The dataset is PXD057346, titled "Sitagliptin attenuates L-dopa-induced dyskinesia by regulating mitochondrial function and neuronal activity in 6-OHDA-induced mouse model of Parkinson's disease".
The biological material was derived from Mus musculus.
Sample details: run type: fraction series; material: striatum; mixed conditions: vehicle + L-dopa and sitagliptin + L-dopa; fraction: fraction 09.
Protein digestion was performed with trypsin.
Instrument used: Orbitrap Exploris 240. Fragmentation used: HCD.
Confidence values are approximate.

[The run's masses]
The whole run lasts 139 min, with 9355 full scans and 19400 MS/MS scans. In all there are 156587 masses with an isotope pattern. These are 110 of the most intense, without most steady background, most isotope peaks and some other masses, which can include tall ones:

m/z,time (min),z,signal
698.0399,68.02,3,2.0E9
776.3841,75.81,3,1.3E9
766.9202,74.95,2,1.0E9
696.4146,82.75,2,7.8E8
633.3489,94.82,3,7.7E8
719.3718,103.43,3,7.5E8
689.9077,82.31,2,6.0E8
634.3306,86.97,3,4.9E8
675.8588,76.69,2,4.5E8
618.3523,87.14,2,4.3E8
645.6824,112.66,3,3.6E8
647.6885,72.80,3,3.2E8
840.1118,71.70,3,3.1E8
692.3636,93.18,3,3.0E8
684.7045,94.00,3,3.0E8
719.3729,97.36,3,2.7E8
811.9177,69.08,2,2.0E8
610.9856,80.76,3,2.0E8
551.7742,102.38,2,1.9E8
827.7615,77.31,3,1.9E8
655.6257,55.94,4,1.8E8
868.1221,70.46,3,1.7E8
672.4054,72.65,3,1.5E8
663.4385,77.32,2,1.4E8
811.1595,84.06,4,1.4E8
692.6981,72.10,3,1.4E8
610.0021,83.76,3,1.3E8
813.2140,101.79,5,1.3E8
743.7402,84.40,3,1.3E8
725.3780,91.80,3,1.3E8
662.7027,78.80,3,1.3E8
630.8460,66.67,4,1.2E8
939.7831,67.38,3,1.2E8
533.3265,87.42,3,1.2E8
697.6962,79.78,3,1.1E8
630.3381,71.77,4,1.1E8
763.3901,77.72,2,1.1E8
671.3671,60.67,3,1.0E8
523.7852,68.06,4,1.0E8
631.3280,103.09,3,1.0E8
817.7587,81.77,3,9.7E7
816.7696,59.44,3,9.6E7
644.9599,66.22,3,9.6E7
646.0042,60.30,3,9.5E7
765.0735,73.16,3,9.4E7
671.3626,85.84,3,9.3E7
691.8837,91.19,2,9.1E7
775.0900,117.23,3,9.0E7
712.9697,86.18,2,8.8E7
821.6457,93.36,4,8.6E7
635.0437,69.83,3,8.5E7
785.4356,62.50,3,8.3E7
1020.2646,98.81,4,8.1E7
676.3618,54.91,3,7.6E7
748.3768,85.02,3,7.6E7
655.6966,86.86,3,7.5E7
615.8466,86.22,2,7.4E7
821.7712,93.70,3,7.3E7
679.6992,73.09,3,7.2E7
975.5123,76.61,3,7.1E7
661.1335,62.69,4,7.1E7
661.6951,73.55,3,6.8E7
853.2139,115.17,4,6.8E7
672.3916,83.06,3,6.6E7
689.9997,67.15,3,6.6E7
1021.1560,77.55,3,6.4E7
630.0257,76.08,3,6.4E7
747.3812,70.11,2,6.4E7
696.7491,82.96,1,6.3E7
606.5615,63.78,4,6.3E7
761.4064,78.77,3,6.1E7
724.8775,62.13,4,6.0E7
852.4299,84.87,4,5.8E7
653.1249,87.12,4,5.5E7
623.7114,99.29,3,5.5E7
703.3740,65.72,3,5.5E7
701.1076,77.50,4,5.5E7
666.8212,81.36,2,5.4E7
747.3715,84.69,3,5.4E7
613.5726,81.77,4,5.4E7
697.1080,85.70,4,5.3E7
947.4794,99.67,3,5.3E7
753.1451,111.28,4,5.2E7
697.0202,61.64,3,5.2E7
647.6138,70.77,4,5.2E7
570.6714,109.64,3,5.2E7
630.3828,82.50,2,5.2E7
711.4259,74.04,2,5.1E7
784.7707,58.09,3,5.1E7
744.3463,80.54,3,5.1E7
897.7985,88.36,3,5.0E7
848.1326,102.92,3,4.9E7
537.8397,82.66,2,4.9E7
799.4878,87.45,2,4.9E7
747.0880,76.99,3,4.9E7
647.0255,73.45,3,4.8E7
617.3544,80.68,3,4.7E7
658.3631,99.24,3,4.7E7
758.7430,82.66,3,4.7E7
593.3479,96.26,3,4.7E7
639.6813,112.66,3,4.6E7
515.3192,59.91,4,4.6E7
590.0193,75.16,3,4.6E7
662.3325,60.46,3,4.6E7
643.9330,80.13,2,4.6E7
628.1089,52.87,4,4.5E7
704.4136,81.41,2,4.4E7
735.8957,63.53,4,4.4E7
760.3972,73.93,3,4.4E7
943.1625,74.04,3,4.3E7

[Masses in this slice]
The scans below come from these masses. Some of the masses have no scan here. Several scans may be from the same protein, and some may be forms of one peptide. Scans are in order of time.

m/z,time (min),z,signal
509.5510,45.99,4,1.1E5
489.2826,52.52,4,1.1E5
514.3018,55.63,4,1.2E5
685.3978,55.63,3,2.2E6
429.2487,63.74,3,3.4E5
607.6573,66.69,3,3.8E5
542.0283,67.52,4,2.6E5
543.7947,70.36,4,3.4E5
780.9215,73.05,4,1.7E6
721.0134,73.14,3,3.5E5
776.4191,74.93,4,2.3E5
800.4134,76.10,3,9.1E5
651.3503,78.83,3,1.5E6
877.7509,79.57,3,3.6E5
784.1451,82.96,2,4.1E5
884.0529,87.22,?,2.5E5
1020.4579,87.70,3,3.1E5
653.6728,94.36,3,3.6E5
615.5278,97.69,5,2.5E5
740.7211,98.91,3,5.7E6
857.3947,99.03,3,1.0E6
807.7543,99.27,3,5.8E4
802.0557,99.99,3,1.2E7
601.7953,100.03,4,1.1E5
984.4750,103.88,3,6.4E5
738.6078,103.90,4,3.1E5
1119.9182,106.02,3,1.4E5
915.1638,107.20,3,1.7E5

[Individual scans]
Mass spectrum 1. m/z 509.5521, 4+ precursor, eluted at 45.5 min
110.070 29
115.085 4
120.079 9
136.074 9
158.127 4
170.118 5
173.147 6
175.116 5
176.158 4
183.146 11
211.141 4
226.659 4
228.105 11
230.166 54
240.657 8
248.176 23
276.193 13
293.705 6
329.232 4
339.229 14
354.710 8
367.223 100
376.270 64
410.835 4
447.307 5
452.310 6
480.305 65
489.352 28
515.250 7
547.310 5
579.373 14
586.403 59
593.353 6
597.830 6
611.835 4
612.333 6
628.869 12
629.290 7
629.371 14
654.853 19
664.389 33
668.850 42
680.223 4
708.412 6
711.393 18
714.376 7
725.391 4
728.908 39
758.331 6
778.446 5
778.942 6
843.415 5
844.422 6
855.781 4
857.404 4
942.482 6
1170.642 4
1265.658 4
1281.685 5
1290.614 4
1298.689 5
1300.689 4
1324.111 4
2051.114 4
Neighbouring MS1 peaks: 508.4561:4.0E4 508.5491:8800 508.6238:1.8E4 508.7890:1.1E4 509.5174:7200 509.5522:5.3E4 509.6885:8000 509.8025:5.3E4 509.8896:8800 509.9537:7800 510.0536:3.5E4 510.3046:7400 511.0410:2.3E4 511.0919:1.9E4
Interpreted peaks: 110.070 [H immonium], 183.146 [int(LP-CO)], 211.141 [int(LP)], 230.166 [intact tag], 240.657 [b2++], 293.705 [y3++], 339.229 [a1], 354.710 [b4++], 367.223 [b1], 376.270 [y1], 452.310 [a2], 480.305 [b2], 489.352 [y2], 547.310 [b8++], 579.373 [b3], 586.403 [y3], 593.353 [y8++], 611.835 [b9++], 612.333 [b9++ M+1], 628.869 [y9++], 629.371 [y9++ M+1], 664.389 [y10++], 668.850 [b10++], 708.412 [b4], 725.391 [b11++], 728.908 [y11++], 778.446 [y12++], 778.942 [y12++ M+1]
Suggested sequence: [TMT6plex]-HLVEAASRENLPIK[TMT6plex]
Reliability: 99%
Source protein: Sec1 family domain-containing protein 2 (Scfd2, Q8BTY8)

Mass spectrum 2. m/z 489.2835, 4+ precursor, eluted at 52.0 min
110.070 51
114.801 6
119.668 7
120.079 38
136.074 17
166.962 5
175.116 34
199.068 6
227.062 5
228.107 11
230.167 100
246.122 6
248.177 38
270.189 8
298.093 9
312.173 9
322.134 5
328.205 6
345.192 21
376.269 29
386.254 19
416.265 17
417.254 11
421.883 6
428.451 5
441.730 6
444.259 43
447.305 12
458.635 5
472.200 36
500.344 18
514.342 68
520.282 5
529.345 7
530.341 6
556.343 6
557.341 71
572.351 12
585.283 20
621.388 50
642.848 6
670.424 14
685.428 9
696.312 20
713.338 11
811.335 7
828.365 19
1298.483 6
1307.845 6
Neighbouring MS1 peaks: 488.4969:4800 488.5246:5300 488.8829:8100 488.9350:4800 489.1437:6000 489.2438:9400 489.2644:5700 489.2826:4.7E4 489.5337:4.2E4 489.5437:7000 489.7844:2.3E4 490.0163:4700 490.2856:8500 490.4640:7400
Interpreted peaks: 110.070 [H immonium], 175.116 [y1], 230.167 [intact tag], 298.093 [int(C[Carbamidomethyl]H)], 312.173 [y2], 345.192 [b1], 416.265 [a2], 444.259 [b2], 472.200 [y3], 514.342 [b5++], 529.345 [a3], 557.341 [b3], 572.351 [int(K[TMT6plex]VD)], 585.283 [y4], 621.388 [b7++], 642.848 [y8++], 670.424 [b4], 696.312 [y5-NH3], 713.338 [y5], 811.335 [y6-NH3], 828.365 [y6]
Suggested sequence: [TMT6plex]-DVIIK[TMT6plex]VDQIC[Carbamidomethyl]HR
Reliability: 99%
Source protein: SUMO-activating enzyme subunit 1 (Sae1, Q9R1T2)

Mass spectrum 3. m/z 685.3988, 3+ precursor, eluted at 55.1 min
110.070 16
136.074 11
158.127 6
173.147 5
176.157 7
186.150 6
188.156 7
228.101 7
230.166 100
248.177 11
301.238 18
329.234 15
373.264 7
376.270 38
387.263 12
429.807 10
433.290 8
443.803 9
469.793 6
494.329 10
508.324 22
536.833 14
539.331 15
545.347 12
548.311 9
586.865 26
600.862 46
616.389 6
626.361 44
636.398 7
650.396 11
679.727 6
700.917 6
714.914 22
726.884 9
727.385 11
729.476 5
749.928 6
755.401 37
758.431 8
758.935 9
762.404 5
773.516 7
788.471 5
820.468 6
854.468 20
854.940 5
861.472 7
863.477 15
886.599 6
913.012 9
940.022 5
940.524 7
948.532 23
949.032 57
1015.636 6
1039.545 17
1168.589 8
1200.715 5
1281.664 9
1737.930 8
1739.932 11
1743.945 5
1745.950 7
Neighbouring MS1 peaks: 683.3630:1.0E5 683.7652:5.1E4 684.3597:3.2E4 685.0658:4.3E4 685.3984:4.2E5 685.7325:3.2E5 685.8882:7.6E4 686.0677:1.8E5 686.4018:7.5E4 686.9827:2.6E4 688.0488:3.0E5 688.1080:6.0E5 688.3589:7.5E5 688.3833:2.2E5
Interpreted peaks: 136.074 [Y immonium], 230.166 [intact tag], 301.238 [a1], 329.234 [b1], 376.270 [y1], 387.263 [b3++], 443.803 [b4++], 508.324 [b5++], 536.833 [b6++], 539.331 [y2], 600.862 [b7++], 626.361 [y3], 650.396 [b8++], 679.727 [parent-NH3+++], 714.914 [b9++], 755.401 [y4], 758.431 [b10++], 758.935 [b10++ M+1], 773.516 [b3], 854.468 [y5], 863.477 [y11++], 886.599 [b4], 1015.636 [b5], 1039.545 [y7], 1168.589 [y8], 1200.715 [b7], 1281.664 [y9]
Suggested sequence: [TMT6plex]-VSK[TMT6plex]LEGQVESYK[TMT6plex]
Reliability: 99%
Source protein: Protein Hook homolog 3 (Hook3, Q8BUK6)

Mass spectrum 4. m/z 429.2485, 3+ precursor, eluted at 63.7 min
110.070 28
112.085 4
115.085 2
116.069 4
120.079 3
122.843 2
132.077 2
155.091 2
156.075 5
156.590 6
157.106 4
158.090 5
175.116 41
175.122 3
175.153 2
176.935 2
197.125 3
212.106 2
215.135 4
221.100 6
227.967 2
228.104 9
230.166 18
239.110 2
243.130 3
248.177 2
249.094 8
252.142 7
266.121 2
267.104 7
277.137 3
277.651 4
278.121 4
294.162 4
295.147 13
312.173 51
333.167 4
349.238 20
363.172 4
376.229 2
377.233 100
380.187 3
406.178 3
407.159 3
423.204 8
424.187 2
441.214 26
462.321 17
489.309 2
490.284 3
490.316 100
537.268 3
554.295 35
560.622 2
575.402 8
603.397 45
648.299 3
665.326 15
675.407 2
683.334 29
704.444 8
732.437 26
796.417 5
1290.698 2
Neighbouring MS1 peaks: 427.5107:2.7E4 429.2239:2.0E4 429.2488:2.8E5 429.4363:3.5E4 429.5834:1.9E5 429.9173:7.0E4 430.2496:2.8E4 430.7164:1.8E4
Interpreted peaks: 110.070 [H immonium], 112.085 [R-NH3 immonium], 120.079 [F immonium], 156.590 [y2++], 157.106 [y1-H2O], 158.090 [y1-NH3], 175.116 [y1], 212.106 [y3-H2O++], 215.135 [int(LE-CO)], 230.166 [intact tag], 239.110 [int(EH-CO)], 243.130 [int(LE)], 249.094 [int(EH-H2O)], 267.104 [int(EH)], 277.651 [y4++], 294.162 [y2-H2O], 295.147 [y2-NH3], 312.173 [y2], 333.167 [y5-H2O++], 349.238 [a1], 377.233 [b1], 380.187 [int(LEH)], 423.204 [y3-H2O], 424.187 [y3-NH3], 441.214 [y3], 462.321 [a2], 490.316 [b2], 537.268 [y4-NH3], 554.295 [y4], 575.402 [a3], 603.397 [b3], 665.326 [y5-H2O], 683.334 [y5], 704.444 [a4], 732.437 [b4], 796.417 [y6]
Suggested sequence: [TMT6plex]-FLLELEHR
Reliability: 99%
Source protein: Ephexin-1 (Ngef, Q8CHT1)

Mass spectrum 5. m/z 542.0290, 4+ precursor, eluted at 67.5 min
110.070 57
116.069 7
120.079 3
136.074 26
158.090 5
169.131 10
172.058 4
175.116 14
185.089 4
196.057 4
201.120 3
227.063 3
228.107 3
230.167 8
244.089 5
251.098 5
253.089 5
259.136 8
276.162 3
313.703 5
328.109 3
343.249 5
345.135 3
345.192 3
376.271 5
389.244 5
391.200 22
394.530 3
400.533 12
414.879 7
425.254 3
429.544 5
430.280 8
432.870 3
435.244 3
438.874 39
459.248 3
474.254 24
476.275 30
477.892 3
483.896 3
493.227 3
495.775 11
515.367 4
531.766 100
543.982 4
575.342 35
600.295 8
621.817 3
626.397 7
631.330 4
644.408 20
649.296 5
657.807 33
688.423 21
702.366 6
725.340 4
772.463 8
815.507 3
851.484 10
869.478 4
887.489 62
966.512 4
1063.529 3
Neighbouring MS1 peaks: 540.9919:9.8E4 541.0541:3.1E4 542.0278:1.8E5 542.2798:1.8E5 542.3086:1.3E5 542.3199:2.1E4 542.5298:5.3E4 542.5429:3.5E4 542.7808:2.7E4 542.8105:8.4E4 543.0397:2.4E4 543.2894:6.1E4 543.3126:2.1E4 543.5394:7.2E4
Interpreted peaks: 110.070 [H immonium], 120.079 [F immonium], 136.074 [Y immonium], 158.090 [y1-NH3], 175.116 [y1], 201.120 [int(SL)], 230.167 [intact tag], 253.089 [int(DH)], 259.136 [y2-NH3], 276.162 [y2], 345.192 [b1], 389.244 [y3], 400.533 [b8+++], 438.874 [b9+++], 459.248 [y4-NH3], 474.254 [b6++], 476.275 [y4], 493.227 [b10+++], 531.766 [b7++], 575.342 [y5], 600.295 [b8++], 631.330 [b3-NH3], 649.296 [b9-NH3++], 657.807 [b9++], 688.423 [y6], 702.366 [b4-NH3], 851.484 [y7], 966.512 [y8]
Suggested sequence: [TMT6plex]-DRFAIDDHDYLVSLTR
Reliability: 99%
Source protein: Phosphatidylinositol 5-phosphate 4-kinase type-2 gamma (Pip4k2c, Q91XU3)

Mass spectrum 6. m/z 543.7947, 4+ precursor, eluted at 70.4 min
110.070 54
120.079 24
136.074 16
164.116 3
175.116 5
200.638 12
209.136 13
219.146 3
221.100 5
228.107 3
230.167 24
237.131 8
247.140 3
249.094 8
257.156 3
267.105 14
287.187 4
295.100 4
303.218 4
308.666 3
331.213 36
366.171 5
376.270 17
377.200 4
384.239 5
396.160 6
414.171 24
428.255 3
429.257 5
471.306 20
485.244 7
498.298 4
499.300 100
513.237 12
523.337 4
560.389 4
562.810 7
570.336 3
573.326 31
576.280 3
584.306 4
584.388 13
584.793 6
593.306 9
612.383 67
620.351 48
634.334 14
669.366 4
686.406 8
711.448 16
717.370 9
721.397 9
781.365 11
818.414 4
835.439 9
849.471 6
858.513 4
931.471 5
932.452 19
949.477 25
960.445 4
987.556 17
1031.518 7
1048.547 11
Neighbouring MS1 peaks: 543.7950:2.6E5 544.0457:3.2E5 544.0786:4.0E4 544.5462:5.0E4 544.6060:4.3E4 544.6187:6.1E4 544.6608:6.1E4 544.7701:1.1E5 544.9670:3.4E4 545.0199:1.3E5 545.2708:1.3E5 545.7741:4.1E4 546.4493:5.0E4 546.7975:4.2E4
Interpreted peaks: 110.070 [H immonium], 120.079 [F immonium], 209.136 [int(HV-CO)], 219.146 [int(VF-CO)], 230.167 [intact tag], 237.131 [int(HV)], 247.140 [int(VF)], 249.094 [int(EH-H2O)], 267.105 [int(EH)], 303.218 [a1], 331.213 [b1], 366.171 [int(EHV)], 376.270 [y1], 396.160 [int(FEH-H2O)], 414.171 [int(FEH)], 471.306 [a3], 499.300 [b3], 513.237 [int(VFEH)], 523.337 [y2], 562.810 [b8++], 584.306 [y8-H2O++], 584.388 [a4], 584.793 [y8-NH3++], 593.306 [y8++], 612.383 [b4], 620.351 [y3], 669.366 [b10++], 711.448 [b5], 721.397 [y4], 818.414 [y5-NH3], 835.439 [y5], 858.513 [b6], 931.471 [y6-H2O], 932.452 [y6-NH3], 949.477 [y6], 987.556 [b7], 1031.518 [y7-NH3], 1048.547 [y7]
Suggested sequence: [TMT6plex]-TPALVFEHVNNTD[Dehydrated]FK[TMT6plex]
Reliability: 80%
Lower-ranked matches: [TMT6plex]-TPALVFEHVNNT[Dehydrated]DFK[TMT6plex] (5%)
The fragments leave the site open.
Source protein: Casein kinase II subunit alpha (Csnk2a1, Q60737)

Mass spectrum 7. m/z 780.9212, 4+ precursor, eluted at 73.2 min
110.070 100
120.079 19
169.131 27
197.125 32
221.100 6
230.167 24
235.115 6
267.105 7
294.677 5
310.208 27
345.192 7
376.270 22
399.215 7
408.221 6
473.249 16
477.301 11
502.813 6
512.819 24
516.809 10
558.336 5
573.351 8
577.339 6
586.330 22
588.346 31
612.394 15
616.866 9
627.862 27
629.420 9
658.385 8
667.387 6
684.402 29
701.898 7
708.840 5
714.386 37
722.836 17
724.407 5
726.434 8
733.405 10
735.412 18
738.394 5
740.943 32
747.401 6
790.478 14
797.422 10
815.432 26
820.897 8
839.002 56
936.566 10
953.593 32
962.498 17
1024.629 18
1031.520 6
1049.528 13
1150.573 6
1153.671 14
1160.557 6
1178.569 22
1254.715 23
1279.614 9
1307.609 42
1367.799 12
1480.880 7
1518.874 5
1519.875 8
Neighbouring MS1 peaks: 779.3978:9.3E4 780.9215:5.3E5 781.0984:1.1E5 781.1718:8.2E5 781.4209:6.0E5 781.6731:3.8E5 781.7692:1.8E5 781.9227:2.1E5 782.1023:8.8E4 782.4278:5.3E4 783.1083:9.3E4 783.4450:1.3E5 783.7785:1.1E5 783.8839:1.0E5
Interpreted peaks: 110.070 [H immonium], 120.079 [F immonium], 169.131 [int(PV-CO)], 197.125 [int(PV)], 230.167 [intact tag], 235.115 [int(HP)], 267.105 [int(EH)], 310.208 [int(PVL)], 345.192 [b1], 376.270 [y1], 473.249 [b2], 477.301 [y6++], 512.819 [y7++], 558.336 [a3], 577.339 [y8++], 586.330 [b3], 612.394 [y3-NH3], 627.862 [y9++], 629.420 [y3], 684.402 [y10++], 714.386 [b4], 722.836 [b10++], 726.434 [y4-NH3], 740.943 [y11++], 790.478 [y12++], 797.422 [b5-H2O], 815.432 [b5], 820.897 [b12++], 839.002 [y13++], 936.566 [y6-NH3], 953.593 [y6], 962.498 [b6], 1024.629 [y7], 1031.520 [b7-H2O], 1049.528 [b7], 1150.573 [a8], 1153.671 [y8], 1160.557 [b8-H2O], 1178.569 [b8], 1254.715 [y9], 1279.614 [a9], 1307.609 [b9], 1367.799 [y10], 1480.880 [y11]
Suggested sequence: [TMT6plex]-DQLQTFSEEHPVLLTEAPLNPRK[TMT6plex]
Reliability: 99%
Source protein: Alpha-centractin (Actr1a, P61164)

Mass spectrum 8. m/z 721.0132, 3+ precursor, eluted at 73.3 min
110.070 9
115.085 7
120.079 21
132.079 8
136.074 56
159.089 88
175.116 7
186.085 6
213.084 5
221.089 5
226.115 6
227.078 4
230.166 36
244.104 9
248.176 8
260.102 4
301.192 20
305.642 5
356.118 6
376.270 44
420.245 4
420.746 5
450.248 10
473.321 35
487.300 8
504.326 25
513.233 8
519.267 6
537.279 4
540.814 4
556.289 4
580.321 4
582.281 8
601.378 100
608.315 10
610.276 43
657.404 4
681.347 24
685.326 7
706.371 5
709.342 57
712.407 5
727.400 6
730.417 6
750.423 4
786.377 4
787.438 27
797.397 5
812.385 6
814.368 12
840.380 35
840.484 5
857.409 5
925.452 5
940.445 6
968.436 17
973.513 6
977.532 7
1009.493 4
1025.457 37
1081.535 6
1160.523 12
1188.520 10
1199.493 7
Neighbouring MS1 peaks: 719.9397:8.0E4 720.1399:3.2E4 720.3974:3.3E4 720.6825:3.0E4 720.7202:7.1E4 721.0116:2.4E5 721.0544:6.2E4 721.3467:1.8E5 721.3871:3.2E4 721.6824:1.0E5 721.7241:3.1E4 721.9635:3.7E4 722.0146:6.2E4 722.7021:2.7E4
Interpreted peaks: 136.074 [Y immonium], 159.089 [W immonium], 186.085 [int(QG)], 221.089 [int(GY)], 226.115 [int(PQ)], 230.166 [intact tag], 244.104 [int(WG)], 260.102 [int(C[Carbamidomethyl]V)], 301.192 [y3++], 376.270 [y1], 450.248 [b2], 487.300 [y2-NH3], 504.326 [y2], 582.281 [a3], 601.378 [y3], 610.276 [b3], 681.347 [a4], 709.342 [b4], 712.407 [y4-H2O], 730.417 [y4], 787.438 [y5], 812.385 [a5], 840.380 [b5], 940.445 [a6], 968.436 [b6], 973.513 [y6], 1025.457 [b7], 1160.523 [a8], 1188.520 [b8]
Suggested sequence: [TMT6plex]-GYC[Carbamidomethyl]VMQGYWGEPQK[TMT6plex]
Reliability: 99%
Source protein: Medium-chain acyl-CoA ligase ACSF2, mitochondrial (Acsf2, Q8VCW8)

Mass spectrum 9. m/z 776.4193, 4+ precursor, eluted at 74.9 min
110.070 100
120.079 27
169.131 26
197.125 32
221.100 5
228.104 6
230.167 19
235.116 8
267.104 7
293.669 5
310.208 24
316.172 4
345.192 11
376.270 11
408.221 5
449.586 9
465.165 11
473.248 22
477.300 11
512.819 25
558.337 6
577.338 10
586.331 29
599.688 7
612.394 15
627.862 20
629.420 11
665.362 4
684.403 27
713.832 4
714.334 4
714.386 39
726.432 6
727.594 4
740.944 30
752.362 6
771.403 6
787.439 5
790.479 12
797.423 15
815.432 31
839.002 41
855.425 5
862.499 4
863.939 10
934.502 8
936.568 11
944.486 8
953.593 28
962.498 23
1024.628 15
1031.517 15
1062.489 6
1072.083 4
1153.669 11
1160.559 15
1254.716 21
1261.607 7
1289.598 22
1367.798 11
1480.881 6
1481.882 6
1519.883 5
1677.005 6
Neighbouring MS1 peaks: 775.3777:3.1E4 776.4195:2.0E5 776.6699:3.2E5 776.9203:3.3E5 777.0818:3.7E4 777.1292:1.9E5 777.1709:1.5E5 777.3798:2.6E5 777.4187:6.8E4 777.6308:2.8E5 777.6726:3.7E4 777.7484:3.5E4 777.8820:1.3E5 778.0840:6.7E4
Relative to scan 7, this peptide measures about 18.01 Da lighter. Recurring here: that scan's y9, y9++, y10, y10++, y11, y11++, y12++ and y13++. Shifted by that mass, divided by the ion's charge: that scan's b7 to 1031.517, b8 to 1160.559, b9 to 1289.598, b10++ to 713.832.
Interpreted peaks: 110.070 [H immonium], 120.079 [F immonium], 169.131 [int(PV-CO)], 197.125 [int(PV)], 230.167 [intact tag], 235.116 [int(HP)], 267.104 [int(EH)], 310.208 [int(PVL)], 345.192 [b1], 376.270 [y1], 465.165 [int(S[Dehydrated]EEH)], 473.248 [b2], 477.300 [y6++], 512.819 [y7++], 558.337 [a3], 577.338 [y8++], 586.331 [b3], 612.394 [y3-NH3], 627.862 [y9++], 629.420 [y3], 684.403 [y10++], 713.832 [b10++], 714.334 [b10++ M+1], 714.386 [b4], 726.432 [y4-NH3], 740.944 [y11++], 787.439 [a5], 790.479 [y12++], 797.423 [b5-H2O], 815.432 [b5], 839.002 [y13++], 934.502 [a6], 936.568 [y6-NH3], 944.486 [b6-H2O], 953.593 [y6], 962.498 [b6], 1024.628 [y7], 1031.517 [b7], 1153.669 [y8], 1160.559 [b8], 1254.716 [y9], 1261.607 [a9], 1289.598 [b9], 1367.798 [y10], 1480.881 [y11], 1481.882 [y11 M+1], 1677.005 [y13]
Suggested sequence: [TMT6plex]-DQLQTFS[Dehydrated]EEHPVLLTEAPLNPRK[TMT6plex]
Reliability: 65%
Lower-ranked matches: [TMT6plex]-DQLQTFSE[Dehydrated]EHPVLLTEAPLNPRK[TMT6plex] (15%); [TMT6plex]-DQLQTFSEE[Dehydrated]HPVLLTEAPLNPRK[TMT6plex] (10%)
The fragments leave the site open.
Source protein: Alpha-centractin (Actr1a, P61164)

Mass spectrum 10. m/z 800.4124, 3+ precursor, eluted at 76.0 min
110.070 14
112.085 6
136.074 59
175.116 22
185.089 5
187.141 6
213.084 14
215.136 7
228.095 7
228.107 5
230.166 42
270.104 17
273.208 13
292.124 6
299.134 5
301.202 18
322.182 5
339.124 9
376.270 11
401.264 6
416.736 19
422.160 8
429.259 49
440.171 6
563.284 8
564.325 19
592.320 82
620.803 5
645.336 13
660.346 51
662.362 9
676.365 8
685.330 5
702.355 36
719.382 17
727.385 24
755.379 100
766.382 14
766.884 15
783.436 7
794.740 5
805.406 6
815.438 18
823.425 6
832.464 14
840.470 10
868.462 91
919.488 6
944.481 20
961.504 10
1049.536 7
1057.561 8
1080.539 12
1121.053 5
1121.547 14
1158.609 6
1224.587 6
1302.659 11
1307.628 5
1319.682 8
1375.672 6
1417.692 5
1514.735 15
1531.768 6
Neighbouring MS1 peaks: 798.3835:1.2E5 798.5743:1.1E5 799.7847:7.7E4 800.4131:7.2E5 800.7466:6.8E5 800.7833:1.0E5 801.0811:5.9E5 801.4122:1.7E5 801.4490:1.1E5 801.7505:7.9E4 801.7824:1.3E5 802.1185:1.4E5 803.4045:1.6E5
Interpreted peaks: 112.085 [R-NH3 immonium], 136.074 [Y immonium], 175.116 [y1], 185.089 [int(PS)], 187.141 [int(TI-CO)], 213.084 [int(PD)], 215.136 [int(TI)], 230.166 [intact tag], 270.104 [int(PDG)], 273.208 [a1], 292.124 [int(QY)], 301.202 [b1], 322.182 [y2], 401.264 [a2], 416.736 [y7++], 429.259 [b2], 564.325 [a3], 592.320 [b3], 645.336 [y5-NH3], 660.346 [y12++], 662.362 [y5], 702.355 [y6-NH3], 719.382 [y6], 727.385 [a4], 755.379 [b4], 766.382 [y14++], 766.884 [y14++ M+1], 794.740 [parent-NH3+++], 815.438 [y7-NH3], 832.464 [y7], 840.470 [a5], 868.462 [b5], 944.481 [y8-NH3], 961.504 [y8], 1057.561 [y9-NH3], 1080.539 [b7], 1158.609 [y10-NH3], 1224.587 [b9], 1302.659 [y12-NH3], 1307.628 [b10-H2O], 1319.682 [y12], 1417.692 [y13-NH3], 1514.735 [y14-NH3], 1531.768 [y14]
Suggested sequence: [TMT6plex]-AQYYLPDGSTIEIGPSRFR
Reliability: 99%
Source protein: Alpha-centractin (Actr1a, P61164)

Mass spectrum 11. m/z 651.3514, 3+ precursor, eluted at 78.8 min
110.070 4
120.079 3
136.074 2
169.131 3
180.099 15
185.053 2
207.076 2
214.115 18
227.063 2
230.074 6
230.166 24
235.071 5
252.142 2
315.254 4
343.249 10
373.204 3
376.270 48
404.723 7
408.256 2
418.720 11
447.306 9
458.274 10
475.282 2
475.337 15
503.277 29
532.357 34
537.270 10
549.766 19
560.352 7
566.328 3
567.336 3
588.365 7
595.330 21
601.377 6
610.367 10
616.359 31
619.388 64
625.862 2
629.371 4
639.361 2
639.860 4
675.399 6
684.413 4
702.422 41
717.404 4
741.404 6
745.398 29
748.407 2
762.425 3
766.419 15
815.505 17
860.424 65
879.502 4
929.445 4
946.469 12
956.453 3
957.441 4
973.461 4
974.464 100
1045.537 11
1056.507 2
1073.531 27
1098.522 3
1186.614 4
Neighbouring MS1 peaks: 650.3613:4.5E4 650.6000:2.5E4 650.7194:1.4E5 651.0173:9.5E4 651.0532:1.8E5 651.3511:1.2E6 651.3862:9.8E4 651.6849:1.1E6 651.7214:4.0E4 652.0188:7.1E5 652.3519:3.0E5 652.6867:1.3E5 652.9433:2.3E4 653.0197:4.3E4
Interpreted peaks: 207.076 [int(M[Oxidation]S-CO)], 214.115 [int(NV)], 230.074 [int(DN)], 230.166 [intact tag], 235.071 [int(M[Oxidation]S)], 315.254 [a1], 343.249 [b1], 376.270 [y1], 475.282 [a2], 475.337 [y2], 503.277 [b2], 532.357 [y3], 537.270 [y12+++], 588.365 [a3], 601.377 [y4-H2O], 616.359 [b3], 619.388 [y4], 702.422 [y5-CH4SO], 717.404 [a4], 745.398 [b4], 748.407 [y5-H2O], 766.419 [y5], 815.505 [y6-CH4SO], 860.424 [b5], 879.502 [y6], 946.469 [a6], 956.453 [b6-H2O], 957.441 [b6-NH3], 974.464 [b6], 1045.537 [a7], 1056.507 [b7-NH3], 1073.531 [b7], 1186.614 [b8]
Suggested sequence: [TMT6plex]-IC[Carbamidomethyl]LEDNVLM[Oxidation]SGVK[TMT6plex]
Reliability: 99%
Source protein: Protein FAM3C (Fam3c, Q91VU0)

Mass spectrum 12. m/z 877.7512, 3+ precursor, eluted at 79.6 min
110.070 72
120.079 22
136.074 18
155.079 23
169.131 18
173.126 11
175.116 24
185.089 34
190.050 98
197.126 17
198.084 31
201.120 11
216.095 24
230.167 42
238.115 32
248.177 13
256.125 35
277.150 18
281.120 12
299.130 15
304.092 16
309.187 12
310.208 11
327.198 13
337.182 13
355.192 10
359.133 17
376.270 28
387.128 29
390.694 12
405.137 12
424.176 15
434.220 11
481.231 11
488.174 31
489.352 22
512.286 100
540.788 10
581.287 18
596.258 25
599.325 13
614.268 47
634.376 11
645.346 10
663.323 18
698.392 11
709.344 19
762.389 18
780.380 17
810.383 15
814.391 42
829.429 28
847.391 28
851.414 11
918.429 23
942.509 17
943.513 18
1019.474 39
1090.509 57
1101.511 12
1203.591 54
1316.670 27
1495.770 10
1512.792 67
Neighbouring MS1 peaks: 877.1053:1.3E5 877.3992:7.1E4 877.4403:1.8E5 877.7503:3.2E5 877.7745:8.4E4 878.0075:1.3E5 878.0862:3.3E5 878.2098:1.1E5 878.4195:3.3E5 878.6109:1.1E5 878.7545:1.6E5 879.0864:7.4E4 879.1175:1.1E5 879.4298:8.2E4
Interpreted peaks: 110.070 [H immonium], 136.074 [Y immonium], 155.079 [int(PG)], 169.131 [int(PV-CO)], 173.126 [int(TV-CO)], 175.116 [y1], 190.050 [b1], 197.126 [int(PV)], 198.084 [int(NT-H2O)], 201.120 [int(TV)], 216.095 [int(NT)], 238.115 [int(TPG-H2O)], 256.125 [int(TPG)], 304.092 [b2], 310.208 [int(PVI)], 355.192 [int(PGTV)], 387.128 [b3-H2O], 405.137 [b3], 488.174 [b4-H2O], 512.286 [y4], 596.258 [b6-CH4SO], 847.391 [y7], 918.429 [y8], 1019.474 [y9], 1090.509 [y10], 1203.591 [y11], 1316.670 [y12], 1495.770 [y14-NH3], 1512.792 [y14]
Suggested sequence: [Acetyl]-M[Oxidation]NTTPGTVGSDPVILATAGYDHTVR
Reliability: 99%
Source protein: Target of rapamycin complex subunit LST8 (Mlst8, Q9DCJ1)

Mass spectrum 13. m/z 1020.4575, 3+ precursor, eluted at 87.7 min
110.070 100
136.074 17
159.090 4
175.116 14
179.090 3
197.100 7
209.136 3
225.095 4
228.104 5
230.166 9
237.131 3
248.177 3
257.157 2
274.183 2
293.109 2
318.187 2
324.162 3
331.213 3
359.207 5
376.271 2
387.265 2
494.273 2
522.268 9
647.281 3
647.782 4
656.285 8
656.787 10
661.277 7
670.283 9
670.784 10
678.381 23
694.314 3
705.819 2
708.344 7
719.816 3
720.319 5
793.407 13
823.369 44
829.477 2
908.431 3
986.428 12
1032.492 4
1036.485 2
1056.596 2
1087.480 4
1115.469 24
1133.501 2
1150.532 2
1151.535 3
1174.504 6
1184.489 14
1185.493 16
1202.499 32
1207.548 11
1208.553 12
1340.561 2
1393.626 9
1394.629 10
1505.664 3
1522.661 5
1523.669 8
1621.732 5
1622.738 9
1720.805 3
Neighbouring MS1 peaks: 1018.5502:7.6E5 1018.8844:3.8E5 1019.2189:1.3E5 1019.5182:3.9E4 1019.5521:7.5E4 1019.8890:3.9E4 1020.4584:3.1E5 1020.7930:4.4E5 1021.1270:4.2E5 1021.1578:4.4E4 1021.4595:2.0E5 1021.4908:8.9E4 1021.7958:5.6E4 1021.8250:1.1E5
Interpreted peaks: 110.070 [H immonium], 136.074 [Y immonium], 159.090 [W immonium], 175.116 [y1], 197.100 [int(SH-CO)], 209.136 [int(HV-CO)], 225.095 [int(SH)], 230.166 [intact tag], 237.131 [int(HV)], 257.157 [y2-NH3], 274.183 [y2], 293.109 [int(YE)], 324.162 [int(SHV)], 331.213 [a1], 359.207 [b1], 387.265 [y3], 494.273 [a2], 522.268 [b2], 661.277 [b8-H2O++], 670.283 [b8++], 670.784 [b8++ M+1], 678.381 [y5], 708.344 [b3], 719.816 [b9++], 720.319 [b9++ M+1], 793.407 [y6], 823.369 [b4], 908.431 [y7], 986.428 [b5], 1036.485 [y8], 1087.480 [a6], 1115.469 [b6], 1133.501 [y9-NH3], 1150.532 [y9], 1174.504 [a7], 1184.489 [b7-H2O], 1185.493 [b7-H2O M+1], 1202.499 [b7], 1207.548 [y10], 1208.553 [y10 M+1], 1393.626 [y11], 1394.629 [y11 M+1], 1522.661 [y12], 1523.669 [y12 M+1], 1621.732 [y13], 1622.738 [y13 M+1], 1720.805 [y14]
Suggested sequence: [TMT6plex]-EYWDYESHVVEWGNQDDYQLVR
Reliability: 99%
Source protein: Casein kinase II subunit alpha (Csnk2a1, Q60737)

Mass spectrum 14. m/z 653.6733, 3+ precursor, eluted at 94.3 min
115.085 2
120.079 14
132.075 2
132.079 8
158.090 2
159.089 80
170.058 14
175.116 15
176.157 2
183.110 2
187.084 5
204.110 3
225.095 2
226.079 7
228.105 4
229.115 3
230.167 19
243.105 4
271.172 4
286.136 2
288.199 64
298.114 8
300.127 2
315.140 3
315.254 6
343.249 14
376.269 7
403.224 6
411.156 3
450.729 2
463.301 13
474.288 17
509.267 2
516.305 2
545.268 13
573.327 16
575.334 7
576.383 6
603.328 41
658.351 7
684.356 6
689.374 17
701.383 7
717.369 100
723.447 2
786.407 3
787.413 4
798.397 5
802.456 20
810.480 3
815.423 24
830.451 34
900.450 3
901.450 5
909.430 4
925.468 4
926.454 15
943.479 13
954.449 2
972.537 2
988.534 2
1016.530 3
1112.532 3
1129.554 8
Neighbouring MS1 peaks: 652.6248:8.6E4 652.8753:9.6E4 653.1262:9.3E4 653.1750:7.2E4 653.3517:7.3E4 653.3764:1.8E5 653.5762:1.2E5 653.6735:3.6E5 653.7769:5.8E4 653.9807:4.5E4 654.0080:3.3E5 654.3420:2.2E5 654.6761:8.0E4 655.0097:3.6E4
Interpreted peaks: 158.090 [y1-NH3], 159.089 [W immonium], 175.116 [y1], 229.115 [int(LD)], 230.167 [intact tag], 243.105 [int(QN)], 271.172 [y2-NH3], 286.136 [int(GLD)], 288.199 [y2], 300.127 [int(NQG)], 315.140 [int(WQ)], 315.254 [a1], 343.249 [b1], 403.224 [y3], 474.288 [b2], 516.305 [y4], 573.327 [y5], 575.334 [a3], 603.328 [b3], 684.356 [y6-NH3], 689.374 [a4], 701.383 [y6], 717.369 [b4], 798.397 [y7-NH3], 802.456 [a5], 815.423 [y7], 830.451 [b5], 925.468 [y8-H2O], 926.454 [y8-NH3], 943.479 [y8], 988.534 [a6], 1016.530 [b6], 1112.532 [y9-NH3], 1129.554 [y9]
Suggested sequence: [TMT6plex]-IMENIWQNQGLDLR
Reliability: 99%
Source protein: Phosphatidylinositol 4,5-bisphosphate 3-kinase catalytic subunit alpha isoform (Pik3ca, P42337)

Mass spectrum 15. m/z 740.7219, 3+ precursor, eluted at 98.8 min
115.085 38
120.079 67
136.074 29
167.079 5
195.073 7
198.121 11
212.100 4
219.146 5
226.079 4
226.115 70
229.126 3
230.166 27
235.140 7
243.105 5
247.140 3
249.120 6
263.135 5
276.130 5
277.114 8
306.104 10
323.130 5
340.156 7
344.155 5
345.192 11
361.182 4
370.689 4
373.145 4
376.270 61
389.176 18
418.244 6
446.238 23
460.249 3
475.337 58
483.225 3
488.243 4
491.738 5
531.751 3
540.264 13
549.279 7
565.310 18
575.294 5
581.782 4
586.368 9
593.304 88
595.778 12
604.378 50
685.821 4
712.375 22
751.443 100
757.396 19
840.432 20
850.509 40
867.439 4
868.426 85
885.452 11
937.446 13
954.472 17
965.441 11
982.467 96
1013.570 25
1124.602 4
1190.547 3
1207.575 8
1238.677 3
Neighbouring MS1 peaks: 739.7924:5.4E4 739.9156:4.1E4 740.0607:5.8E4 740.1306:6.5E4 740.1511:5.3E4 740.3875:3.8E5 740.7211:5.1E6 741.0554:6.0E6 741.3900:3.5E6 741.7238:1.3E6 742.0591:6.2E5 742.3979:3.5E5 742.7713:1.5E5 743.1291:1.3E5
Interpreted peaks: 120.079 [F immonium], 136.074 [Y immonium], 198.121 [int(PQ-CO)], 212.100 [int(NP)], 219.146 [int(VF-CO)], 226.115 [int(PQ)], 230.166 [intact tag], 235.140 [int(YV-CO)], 243.105 [int(QN)], 247.140 [int(VF)], 249.120 [int(TF)], 263.135 [int(YV)], 276.130 [int(FQ)], 277.114 [int(FE)], 340.156 [int(QNP)], 345.192 [b1], 376.270 [y1], 389.176 [int(PQY)], 418.244 [a2], 446.238 [b2], 475.337 [y2], 488.243 [int(PQYV)], 565.310 [a3], 575.294 [b3-H2O], 586.368 [y3-H2O], 593.304 [b3], 604.378 [y3], 751.443 [y4], 840.432 [a5], 850.509 [y5], 868.426 [b5], 954.472 [a6], 965.441 [b6-NH3], 982.467 [b6], 1013.570 [y6], 1124.602 [y7-NH3], 1190.547 [b8-NH3], 1207.575 [b8], 1238.677 [y8]
Suggested sequence: [TMT6plex]-DTFFQNPQYVFEVK[TMT6plex]
Reliability: 99%
Source protein: Calpain-5 (Capn5, O08688)

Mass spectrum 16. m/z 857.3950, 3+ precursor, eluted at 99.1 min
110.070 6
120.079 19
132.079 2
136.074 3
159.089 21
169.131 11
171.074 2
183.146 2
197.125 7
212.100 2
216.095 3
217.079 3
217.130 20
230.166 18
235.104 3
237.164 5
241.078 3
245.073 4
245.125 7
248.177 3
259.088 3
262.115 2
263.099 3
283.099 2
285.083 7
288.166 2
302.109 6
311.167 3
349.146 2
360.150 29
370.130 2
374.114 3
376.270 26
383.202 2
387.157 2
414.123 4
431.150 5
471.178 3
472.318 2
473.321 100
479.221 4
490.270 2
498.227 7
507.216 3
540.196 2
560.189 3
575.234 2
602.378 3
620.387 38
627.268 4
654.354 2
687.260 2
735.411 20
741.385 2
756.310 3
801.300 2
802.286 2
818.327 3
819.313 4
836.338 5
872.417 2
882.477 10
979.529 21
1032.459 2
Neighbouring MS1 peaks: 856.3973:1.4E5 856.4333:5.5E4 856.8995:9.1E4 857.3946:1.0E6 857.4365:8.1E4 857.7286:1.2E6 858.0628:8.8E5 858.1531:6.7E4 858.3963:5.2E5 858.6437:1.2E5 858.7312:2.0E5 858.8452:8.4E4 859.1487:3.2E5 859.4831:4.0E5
Interpreted peaks: 120.079 [F immonium], 159.089 [W immonium], 169.131 [int(PV-CO)], 171.074 [b2-H2O], 197.125 [int(PV)], 212.100 [int(NP)], 216.095 [int(SQ)], 217.079 [int(DE-CO)], 217.130 [int(PF-CO)], 230.166 [intact tag], 235.104 [int(SF)], 237.164 [y2++], 241.078 [int(EE-H2O)], 245.073 [int(DE)], 245.125 [int(PF)], 259.088 [int(EE)], 262.115 [int(FN)], 263.099 [int(FD)], 302.109 [int(WD)], 311.167 [int(NPV)], 349.146 [int(NSF)], 360.150 [int(PFD)], 374.114 [int(DEE)], 376.270 [y1], 383.202 [int(PVW)], 387.157 [int(SQGN)], 431.150 [int(WDE)], 471.178 [b5-NH3], 473.321 [y2], 490.270 [y6++], 498.227 [int(PVWD)], 507.216 [int(PFDF)], 560.189 [int(WDEE)], 575.234 [b6], 602.378 [y3-H2O], 620.387 [y3], 627.268 [int(PVWDE)], 735.411 [y4], 756.310 [int(PVWDEE)], 818.327 [b8-H2O], 819.313 [b8-NH3], 836.338 [b8], 882.477 [y5], 979.529 [y6], 1032.459 [b10]
Suggested sequence: TSQGNSFNPVWDEEPFDFPK[TMT6plex]
Reliability: 90%
Source protein: 1-phosphatidylinositol 4,5-bisphosphate phosphodiesterase beta-3 (Plcb3, P51432)

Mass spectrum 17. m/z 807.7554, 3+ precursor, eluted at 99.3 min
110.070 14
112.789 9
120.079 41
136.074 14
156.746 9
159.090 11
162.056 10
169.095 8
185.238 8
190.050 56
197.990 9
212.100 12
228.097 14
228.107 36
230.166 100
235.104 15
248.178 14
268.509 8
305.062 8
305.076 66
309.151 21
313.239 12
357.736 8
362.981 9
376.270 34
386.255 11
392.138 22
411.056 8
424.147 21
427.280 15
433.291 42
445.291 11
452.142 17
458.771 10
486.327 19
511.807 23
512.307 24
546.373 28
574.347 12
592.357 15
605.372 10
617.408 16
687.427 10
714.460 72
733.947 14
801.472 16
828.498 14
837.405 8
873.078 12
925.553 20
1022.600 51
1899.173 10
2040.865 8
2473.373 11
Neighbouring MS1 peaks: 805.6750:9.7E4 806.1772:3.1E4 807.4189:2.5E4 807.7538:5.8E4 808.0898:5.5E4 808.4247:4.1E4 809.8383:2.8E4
Interpreted peaks: 120.079 [F immonium], 162.056 [a1], 169.095 [int(PA)], 190.050 [b1], 212.100 [int(PN)], 230.166 [intact tag], 235.104 [int(FS)], 305.076 [b2], 309.151 [int(PPN)], 357.736 [y5++], 376.270 [y1], 392.138 [int(DFE)], 424.147 [a3], 427.280 [int(SK[TMT6plex]-H2O)], 433.291 [y2], 445.291 [int(SK[TMT6plex])], 452.142 [b3], 511.807 [y8++], 512.307 [y8++ M+1], 546.373 [y3], 574.347 [int(FSK[TMT6plex]-H2O)], 592.357 [int(FSK[TMT6plex])], 617.408 [y4], 714.460 [y5], 733.947 [y10++], 828.498 [y6], 925.553 [y7], 1022.600 [y8]
Suggested sequence: [Acetyl]-M[Oxidation]DFENLFSK[TMT6plex]PPNPALGK[TMT6plex]
Reliability: 99%
Source protein: Zinc finger CCCH domain-containing protein 8 (Zc3h8, Q9JJ48)

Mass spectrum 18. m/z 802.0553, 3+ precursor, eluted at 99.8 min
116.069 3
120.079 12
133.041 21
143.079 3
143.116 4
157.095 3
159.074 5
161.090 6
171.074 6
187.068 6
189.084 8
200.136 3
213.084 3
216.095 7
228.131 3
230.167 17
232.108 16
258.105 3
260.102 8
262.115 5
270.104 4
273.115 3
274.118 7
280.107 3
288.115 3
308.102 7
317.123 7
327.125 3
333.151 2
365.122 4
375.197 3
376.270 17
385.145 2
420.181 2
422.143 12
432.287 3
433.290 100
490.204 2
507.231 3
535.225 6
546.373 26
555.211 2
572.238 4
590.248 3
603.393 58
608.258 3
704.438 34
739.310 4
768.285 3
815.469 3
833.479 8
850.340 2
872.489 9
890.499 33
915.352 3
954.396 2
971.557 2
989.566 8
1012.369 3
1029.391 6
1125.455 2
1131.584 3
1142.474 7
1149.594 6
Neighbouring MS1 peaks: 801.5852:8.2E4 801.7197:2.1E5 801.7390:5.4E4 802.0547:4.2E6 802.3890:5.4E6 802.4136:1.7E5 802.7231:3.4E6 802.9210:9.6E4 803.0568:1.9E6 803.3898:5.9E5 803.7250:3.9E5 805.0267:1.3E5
Interpreted peaks: 120.079 [F immonium], 133.041 [C(cam) immonium], 157.095 [int(VG)], 159.074 [int(TG)], 161.090 [a2], 171.074 [b2-H2O], 187.068 [int(GE)], 189.084 [b2], 200.136 [int(NI-CO)], 216.095 [int(SQ)], 228.131 [int(NI)], 230.167 [intact tag], 232.108 [int(C[Carbamidomethyl]V-CO)], 258.105 [b3-H2O], 260.102 [int(C[Carbamidomethyl]V)], 262.115 [int(FN)], 270.104 [int(GET-H2O)], 273.115 [int(SQG)], 274.118 [int(LC[Carbamidomethyl])], 280.107 [int(FC[Carbamidomethyl]-CO)], 288.115 [int(GET)], 308.102 [int(FC[Carbamidomethyl])], 317.123 [int(C[Carbamidomethyl]VG)], 333.151 [int(QGF)], 365.122 [int(GFC[Carbamidomethyl])], 375.197 [int(FNI)], 376.270 [y1], 420.181 [int(SQGF)], 422.143 [int(C[Carbamidomethyl]FN)], 433.290 [y2], 535.225 [int(C[Carbamidomethyl]FNI)], 546.373 [y3], 590.248 [b6-H2O], 603.393 [y4], 608.258 [b6], 704.438 [y5], 768.285 [b7], 815.469 [y6-H2O], 833.479 [y6], 872.489 [y7-H2O], 890.499 [y7], 915.352 [b8], 971.557 [y8-H2O], 989.566 [y8], 1012.369 [b9-NH3], 1029.391 [b9], 1125.455 [b10-NH3], 1131.584 [y9-H2O], 1142.474 [b10], 1149.594 [y9]
Suggested sequence: STSQGFC[Carbamidomethyl]FNILC[Carbamidomethyl]VGETGIGK[TMT6plex]
Reliability: 99%
Source protein: Septin-11 (Septin11, Q8C1B7)

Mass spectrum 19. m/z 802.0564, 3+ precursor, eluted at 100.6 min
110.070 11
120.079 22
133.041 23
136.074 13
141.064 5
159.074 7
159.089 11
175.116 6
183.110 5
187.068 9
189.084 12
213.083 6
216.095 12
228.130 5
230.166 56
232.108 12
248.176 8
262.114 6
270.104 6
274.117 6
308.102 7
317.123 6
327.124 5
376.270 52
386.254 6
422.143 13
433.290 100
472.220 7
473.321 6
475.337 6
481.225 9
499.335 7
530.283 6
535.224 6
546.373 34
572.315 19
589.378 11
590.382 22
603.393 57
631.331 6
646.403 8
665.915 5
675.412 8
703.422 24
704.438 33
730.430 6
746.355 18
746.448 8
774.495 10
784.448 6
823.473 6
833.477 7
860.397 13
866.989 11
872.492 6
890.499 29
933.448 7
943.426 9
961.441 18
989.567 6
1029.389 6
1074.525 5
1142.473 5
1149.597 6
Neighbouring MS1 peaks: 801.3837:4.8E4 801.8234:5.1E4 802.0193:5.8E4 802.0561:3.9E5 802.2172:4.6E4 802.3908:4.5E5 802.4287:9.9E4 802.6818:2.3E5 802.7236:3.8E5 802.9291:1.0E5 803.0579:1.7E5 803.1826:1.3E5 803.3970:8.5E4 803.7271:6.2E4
The same precursor as scan 18. Recurring here: that scan's y2, y3, y4, y5, y6, y7, y8 and y9.
Interpreted peaks: 120.079 [F immonium], 133.041 [C(cam) immonium], 141.064 [int(TG-H2O)], 159.074 [int(TG)], 187.068 [int(GE)], 189.084 [b2], 216.095 [int(SQ)], 228.130 [int(NI)], 230.166 [intact tag], 262.114 [int(FN)], 274.117 [int(LC[Carbamidomethyl])], 308.102 [int(FC[Carbamidomethyl])], 317.123 [int(C[Carbamidomethyl]VG)], 376.270 [y1], 422.143 [int(C[Carbamidomethyl]FN)], 433.290 [y2], 535.224 [int(C[Carbamidomethyl]FNI)], 546.373 [y3], 603.393 [y4], 704.438 [y5], 833.477 [y6], 872.492 [y7-H2O], 890.499 [y7], 989.567 [y8], 1029.389 [b9], 1142.473 [b10], 1149.597 [y9]
Suggested sequence: STSQGFC[Carbamidomethyl]FNILC[Carbamidomethyl]VGETGIGK[TMT6plex]
Reliability: 99%
Source protein: Septin-11 (Septin11, Q8C1B7)

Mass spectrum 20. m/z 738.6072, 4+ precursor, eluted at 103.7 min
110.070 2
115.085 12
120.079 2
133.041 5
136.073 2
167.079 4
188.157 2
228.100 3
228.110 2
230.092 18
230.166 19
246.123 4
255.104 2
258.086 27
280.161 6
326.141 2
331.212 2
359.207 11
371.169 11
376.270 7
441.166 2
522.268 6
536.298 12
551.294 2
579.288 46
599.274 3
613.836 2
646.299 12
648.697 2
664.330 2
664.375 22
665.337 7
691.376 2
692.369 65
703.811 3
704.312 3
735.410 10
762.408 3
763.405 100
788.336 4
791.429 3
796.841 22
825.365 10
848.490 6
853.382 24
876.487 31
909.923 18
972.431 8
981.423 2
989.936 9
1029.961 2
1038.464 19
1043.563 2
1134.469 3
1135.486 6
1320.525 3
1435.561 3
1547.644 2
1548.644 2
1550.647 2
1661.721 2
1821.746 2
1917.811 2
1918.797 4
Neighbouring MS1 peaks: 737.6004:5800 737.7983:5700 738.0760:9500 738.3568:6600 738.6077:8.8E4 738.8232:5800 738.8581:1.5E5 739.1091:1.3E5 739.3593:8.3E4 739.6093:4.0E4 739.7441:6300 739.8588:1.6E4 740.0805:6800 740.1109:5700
Interpreted peaks: 120.079 [F immonium], 133.041 [C(cam) immonium], 136.073 [Y immonium], 230.092 [int(PC[Carbamidomethyl]-CO)], 230.166 [intact tag], 258.086 [int(PC[Carbamidomethyl])], 331.212 [a1], 359.207 [b1], 371.169 [int(LPC[Carbamidomethyl])], 376.270 [y1], 522.268 [b2], 536.298 [y2], 551.294 [a3], 579.288 [b3], 599.274 [int(PC[Carbamidomethyl]LLD)], 646.299 [y7++], 664.375 [a4], 665.337 [y3], 692.369 [b4], 703.811 [y8++], 704.312 [y8++ M+1], 735.410 [a5], 763.405 [b5], 788.336 [y10-NH3++], 796.841 [y10++], 825.365 [y4], 848.490 [a6], 853.382 [y11++], 876.487 [b6], 909.923 [y12++], 972.431 [y5], 981.423 [y13-NH3++], 989.936 [y13++], 1038.464 [y14++], 1135.486 [y6]
Suggested sequence: [TMT6plex]-EYGIALPC[Carbamidomethyl]LLDADRYFC[Carbamidomethyl]EC[Carbamidomethyl]K[TMT6plex]
Reliability: 99%
Source protein: NEDD8 ultimate buster 1 (Nub1, P54729)

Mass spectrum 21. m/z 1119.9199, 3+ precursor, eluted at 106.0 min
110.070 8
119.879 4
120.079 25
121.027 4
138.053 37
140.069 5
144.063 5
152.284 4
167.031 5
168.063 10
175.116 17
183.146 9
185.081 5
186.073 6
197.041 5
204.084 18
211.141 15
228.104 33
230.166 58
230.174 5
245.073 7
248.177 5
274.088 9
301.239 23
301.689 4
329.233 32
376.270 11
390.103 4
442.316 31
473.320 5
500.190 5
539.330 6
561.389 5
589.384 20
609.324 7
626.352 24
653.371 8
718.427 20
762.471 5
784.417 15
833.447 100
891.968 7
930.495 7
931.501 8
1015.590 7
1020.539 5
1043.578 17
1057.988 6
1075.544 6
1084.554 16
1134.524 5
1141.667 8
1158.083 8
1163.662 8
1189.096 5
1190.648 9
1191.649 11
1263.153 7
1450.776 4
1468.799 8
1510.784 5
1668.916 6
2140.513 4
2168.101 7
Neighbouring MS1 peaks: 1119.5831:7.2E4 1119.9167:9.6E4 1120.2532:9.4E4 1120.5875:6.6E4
Interpreted peaks: 120.079 [F immonium], 175.116 [y1], 183.146 [int(PL-CO)], 211.141 [int(PL)], 230.166 [intact tag], 245.073 [int(ED)], 301.239 [a1], 329.233 [b1], 442.316 [b2], 500.190 [int(PATDD)], 561.389 [a3], 589.384 [b3], 609.324 [y6-NH3], 626.352 [y6], 718.427 [b4], 784.417 [y8], 833.447 [b5], 891.968 [y14++], 930.495 [b6], 931.501 [b6 M+1], 1015.590 [a7], 1043.578 [b7], 1075.544 [y18-NH3++], 1141.667 [y9], 1190.648 [b8], 1191.649 [b8 M+1], 1450.776 [y11-NH3]
Suggested sequence: [TMT6plex]-VLFEDPLFPATDDSLYYK[TMT6plex]GTPGPTVR selected as M+1
Reliability: 99%
Source protein: Calpain-5 (Capn5, O08688)

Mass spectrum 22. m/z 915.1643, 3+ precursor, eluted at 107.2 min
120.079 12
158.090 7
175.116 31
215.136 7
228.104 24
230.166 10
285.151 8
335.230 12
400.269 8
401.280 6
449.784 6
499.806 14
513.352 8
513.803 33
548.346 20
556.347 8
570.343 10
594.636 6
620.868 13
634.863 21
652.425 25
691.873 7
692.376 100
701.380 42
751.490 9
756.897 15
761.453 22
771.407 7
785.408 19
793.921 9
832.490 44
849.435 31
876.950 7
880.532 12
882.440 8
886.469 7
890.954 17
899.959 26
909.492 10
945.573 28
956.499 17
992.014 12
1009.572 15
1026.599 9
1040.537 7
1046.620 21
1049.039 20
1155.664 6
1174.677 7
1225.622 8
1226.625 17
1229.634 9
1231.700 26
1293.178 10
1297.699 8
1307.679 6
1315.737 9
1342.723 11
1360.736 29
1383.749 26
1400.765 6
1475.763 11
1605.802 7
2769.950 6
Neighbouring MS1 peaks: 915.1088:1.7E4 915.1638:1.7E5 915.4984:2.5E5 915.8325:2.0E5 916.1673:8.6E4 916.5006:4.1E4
Interpreted peaks: 120.079 [F immonium], 158.090 [y1-NH3], 175.116 [y1], 215.136 [int(TL)], 230.166 [intact tag], 285.151 [int(ANV)], 335.230 [b4++], 400.269 [b2], 401.280 [y3], 513.352 [b3], 513.803 [b7++], 548.346 [y4], 570.343 [b8++], 634.863 [b9++], 652.425 [b4-NH3], 692.376 [b10++], 751.490 [b5-NH3], 756.897 [b11++], 761.453 [y6], 785.408 [b12++], 832.490 [y7], 849.435 [b13++], 880.532 [b6-NH3], 890.954 [b14-H2O++], 899.959 [b14++], 909.492 [parent-NH3+++], 945.573 [y8], 956.499 [b15++], 992.014 [b16++], 1009.572 [b7-NH3], 1026.599 [b7], 1046.620 [y9], 1049.039 [b17++], 1174.677 [y10], 1231.700 [y11], 1342.723 [y12-H2O], 1360.736 [y12], 1383.749 [b10], 1475.763 [y13]
Suggested sequence: [TMT6plex]-GLLRVEELEDQ[Deamidated]GQTLANVFILR
Reliability: 99%
Source protein: Ephexin-1 (Ngef, Q8CHT1)

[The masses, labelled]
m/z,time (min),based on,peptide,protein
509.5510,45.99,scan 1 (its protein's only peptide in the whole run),[TMT6plex]-HLVEAASRENLPIK[TMT6plex],Scfd2 (rests on one peptide)
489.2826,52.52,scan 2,[TMT6plex]-DVIIK[TMT6plex]VDQIC[Carbamidomethyl]HR,Sae1
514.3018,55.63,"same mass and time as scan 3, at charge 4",[TMT6plex]-VSK[TMT6plex]LEGQVESYK[TMT6plex],Hook3
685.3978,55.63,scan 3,[TMT6plex]-VSK[TMT6plex]LEGQVESYK[TMT6plex],Hook3
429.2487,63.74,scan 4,[TMT6plex]-FLLELEHR,Ngef
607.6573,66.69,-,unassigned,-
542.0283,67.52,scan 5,[TMT6plex]-DRFAIDDHDYLVSLTR,Pip4k2c
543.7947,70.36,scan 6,[TMT6plex]-TPALVFEHVNNTD[Dehydrated]FK[TMT6plex] (site uncertain),Csnk2a1
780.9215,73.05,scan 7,[TMT6plex]-DQLQTFSEEHPVLLTEAPLNPRK[TMT6plex],Actr1a
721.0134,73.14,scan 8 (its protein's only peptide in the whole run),[TMT6plex]-GYC[Carbamidomethyl]VMQGYWGEPQK[TMT6plex],Acsf2 (rests on one peptide)
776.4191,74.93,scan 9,[TMT6plex]-DQLQTFS[Dehydrated]EEHPVLLTEAPLNPRK[TMT6plex] (site uncertain),Actr1a
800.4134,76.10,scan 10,[TMT6plex]-AQYYLPDGSTIEIGPSRFR,Actr1a
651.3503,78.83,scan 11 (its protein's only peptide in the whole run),[TMT6plex]-IC[Carbamidomethyl]LEDNVLM[Oxidation]SGVK[TMT6plex],Fam3c (rests on one peptide)
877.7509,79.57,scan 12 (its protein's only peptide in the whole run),[Acetyl]-M[Oxidation]NTTPGTVGSDPVILATAGYDHTVR,Mlst8 (rests on one peptide)
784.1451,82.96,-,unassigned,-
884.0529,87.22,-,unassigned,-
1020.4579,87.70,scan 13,[TMT6plex]-EYWDYESHVVEWGNQDDYQLVR,Csnk2a1
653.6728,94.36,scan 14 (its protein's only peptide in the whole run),[TMT6plex]-IMENIWQNQGLDLR,Pik3ca (rests on one peptide)
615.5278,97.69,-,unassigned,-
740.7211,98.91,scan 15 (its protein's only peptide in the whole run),[TMT6plex]-DTFFQNPQYVFEVK[TMT6plex],Capn5 (rests on one peptide)
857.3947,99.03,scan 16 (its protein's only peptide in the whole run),TSQGNSFNPVWDEEPFDFPK[TMT6plex],Plcb3 (rests on one peptide)
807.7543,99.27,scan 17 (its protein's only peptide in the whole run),[Acetyl]-M[Oxidation]DFENLFSK[TMT6plex]PPNPALGK[TMT6plex],Zc3h8 (rests on one peptide)
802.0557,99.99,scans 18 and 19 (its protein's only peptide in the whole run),STSQGFC[Carbamidomethyl]FNILC[Carbamidomethyl]VGETGIGK[TMT6plex],Septin11 (rests on one peptide)
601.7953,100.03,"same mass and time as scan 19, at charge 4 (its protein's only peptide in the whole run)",STSQGFC[Carbamidomethyl]FNILC[Carbamidomethyl]VGETGIGK[TMT6plex],Septin11 (rests on one peptide)
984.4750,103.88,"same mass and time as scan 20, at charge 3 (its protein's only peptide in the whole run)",[TMT6plex]-EYGIALPC[Carbamidomethyl]LLDADRYFC[Carbamidomethyl]EC[Carbamidomethyl]K[TMT6plex],Nub1 (rests on one peptide)
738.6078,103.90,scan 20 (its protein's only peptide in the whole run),[TMT6plex]-EYGIALPC[Carbamidomethyl]LLDADRYFC[Carbamidomethyl]EC[Carbamidomethyl]K[TMT6plex],Nub1 (rests on one peptide)
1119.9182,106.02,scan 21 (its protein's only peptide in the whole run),[TMT6plex]-VLFEDPLFPATDDSLYYK[TMT6plex]GTPGPTVR selected as M+1,Capn5 (rests on one peptide)
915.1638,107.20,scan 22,[TMT6plex]-GLLRVEELEDQ[Deamidated]GQTLANVFILR,Ngef

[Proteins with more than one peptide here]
- Scans 4 and 22: 2 peptides of Ephexin-1 (Ngef, Q8CHT1). These scans cover residues 331-338 and 546-567 of its 710 residues.
- Scans 6 and 13: 2 peptides of Casein kinase II subunit alpha (Csnk2a1, Q60737). These scans cover residues 22-43 and 108-122 of its 391 residues.
- Scans 7, 9 and 10: 2 peptides of Alpha-centractin (Actr1a, P61164). These scans cover residues 97-119 and 239-257 of its 376 residues.
- Scans 15 and 21: 2 peptides of Calpain-5 (Capn5, O08688). These scans cover residues 25-50 and 382-395 of its 640 residues.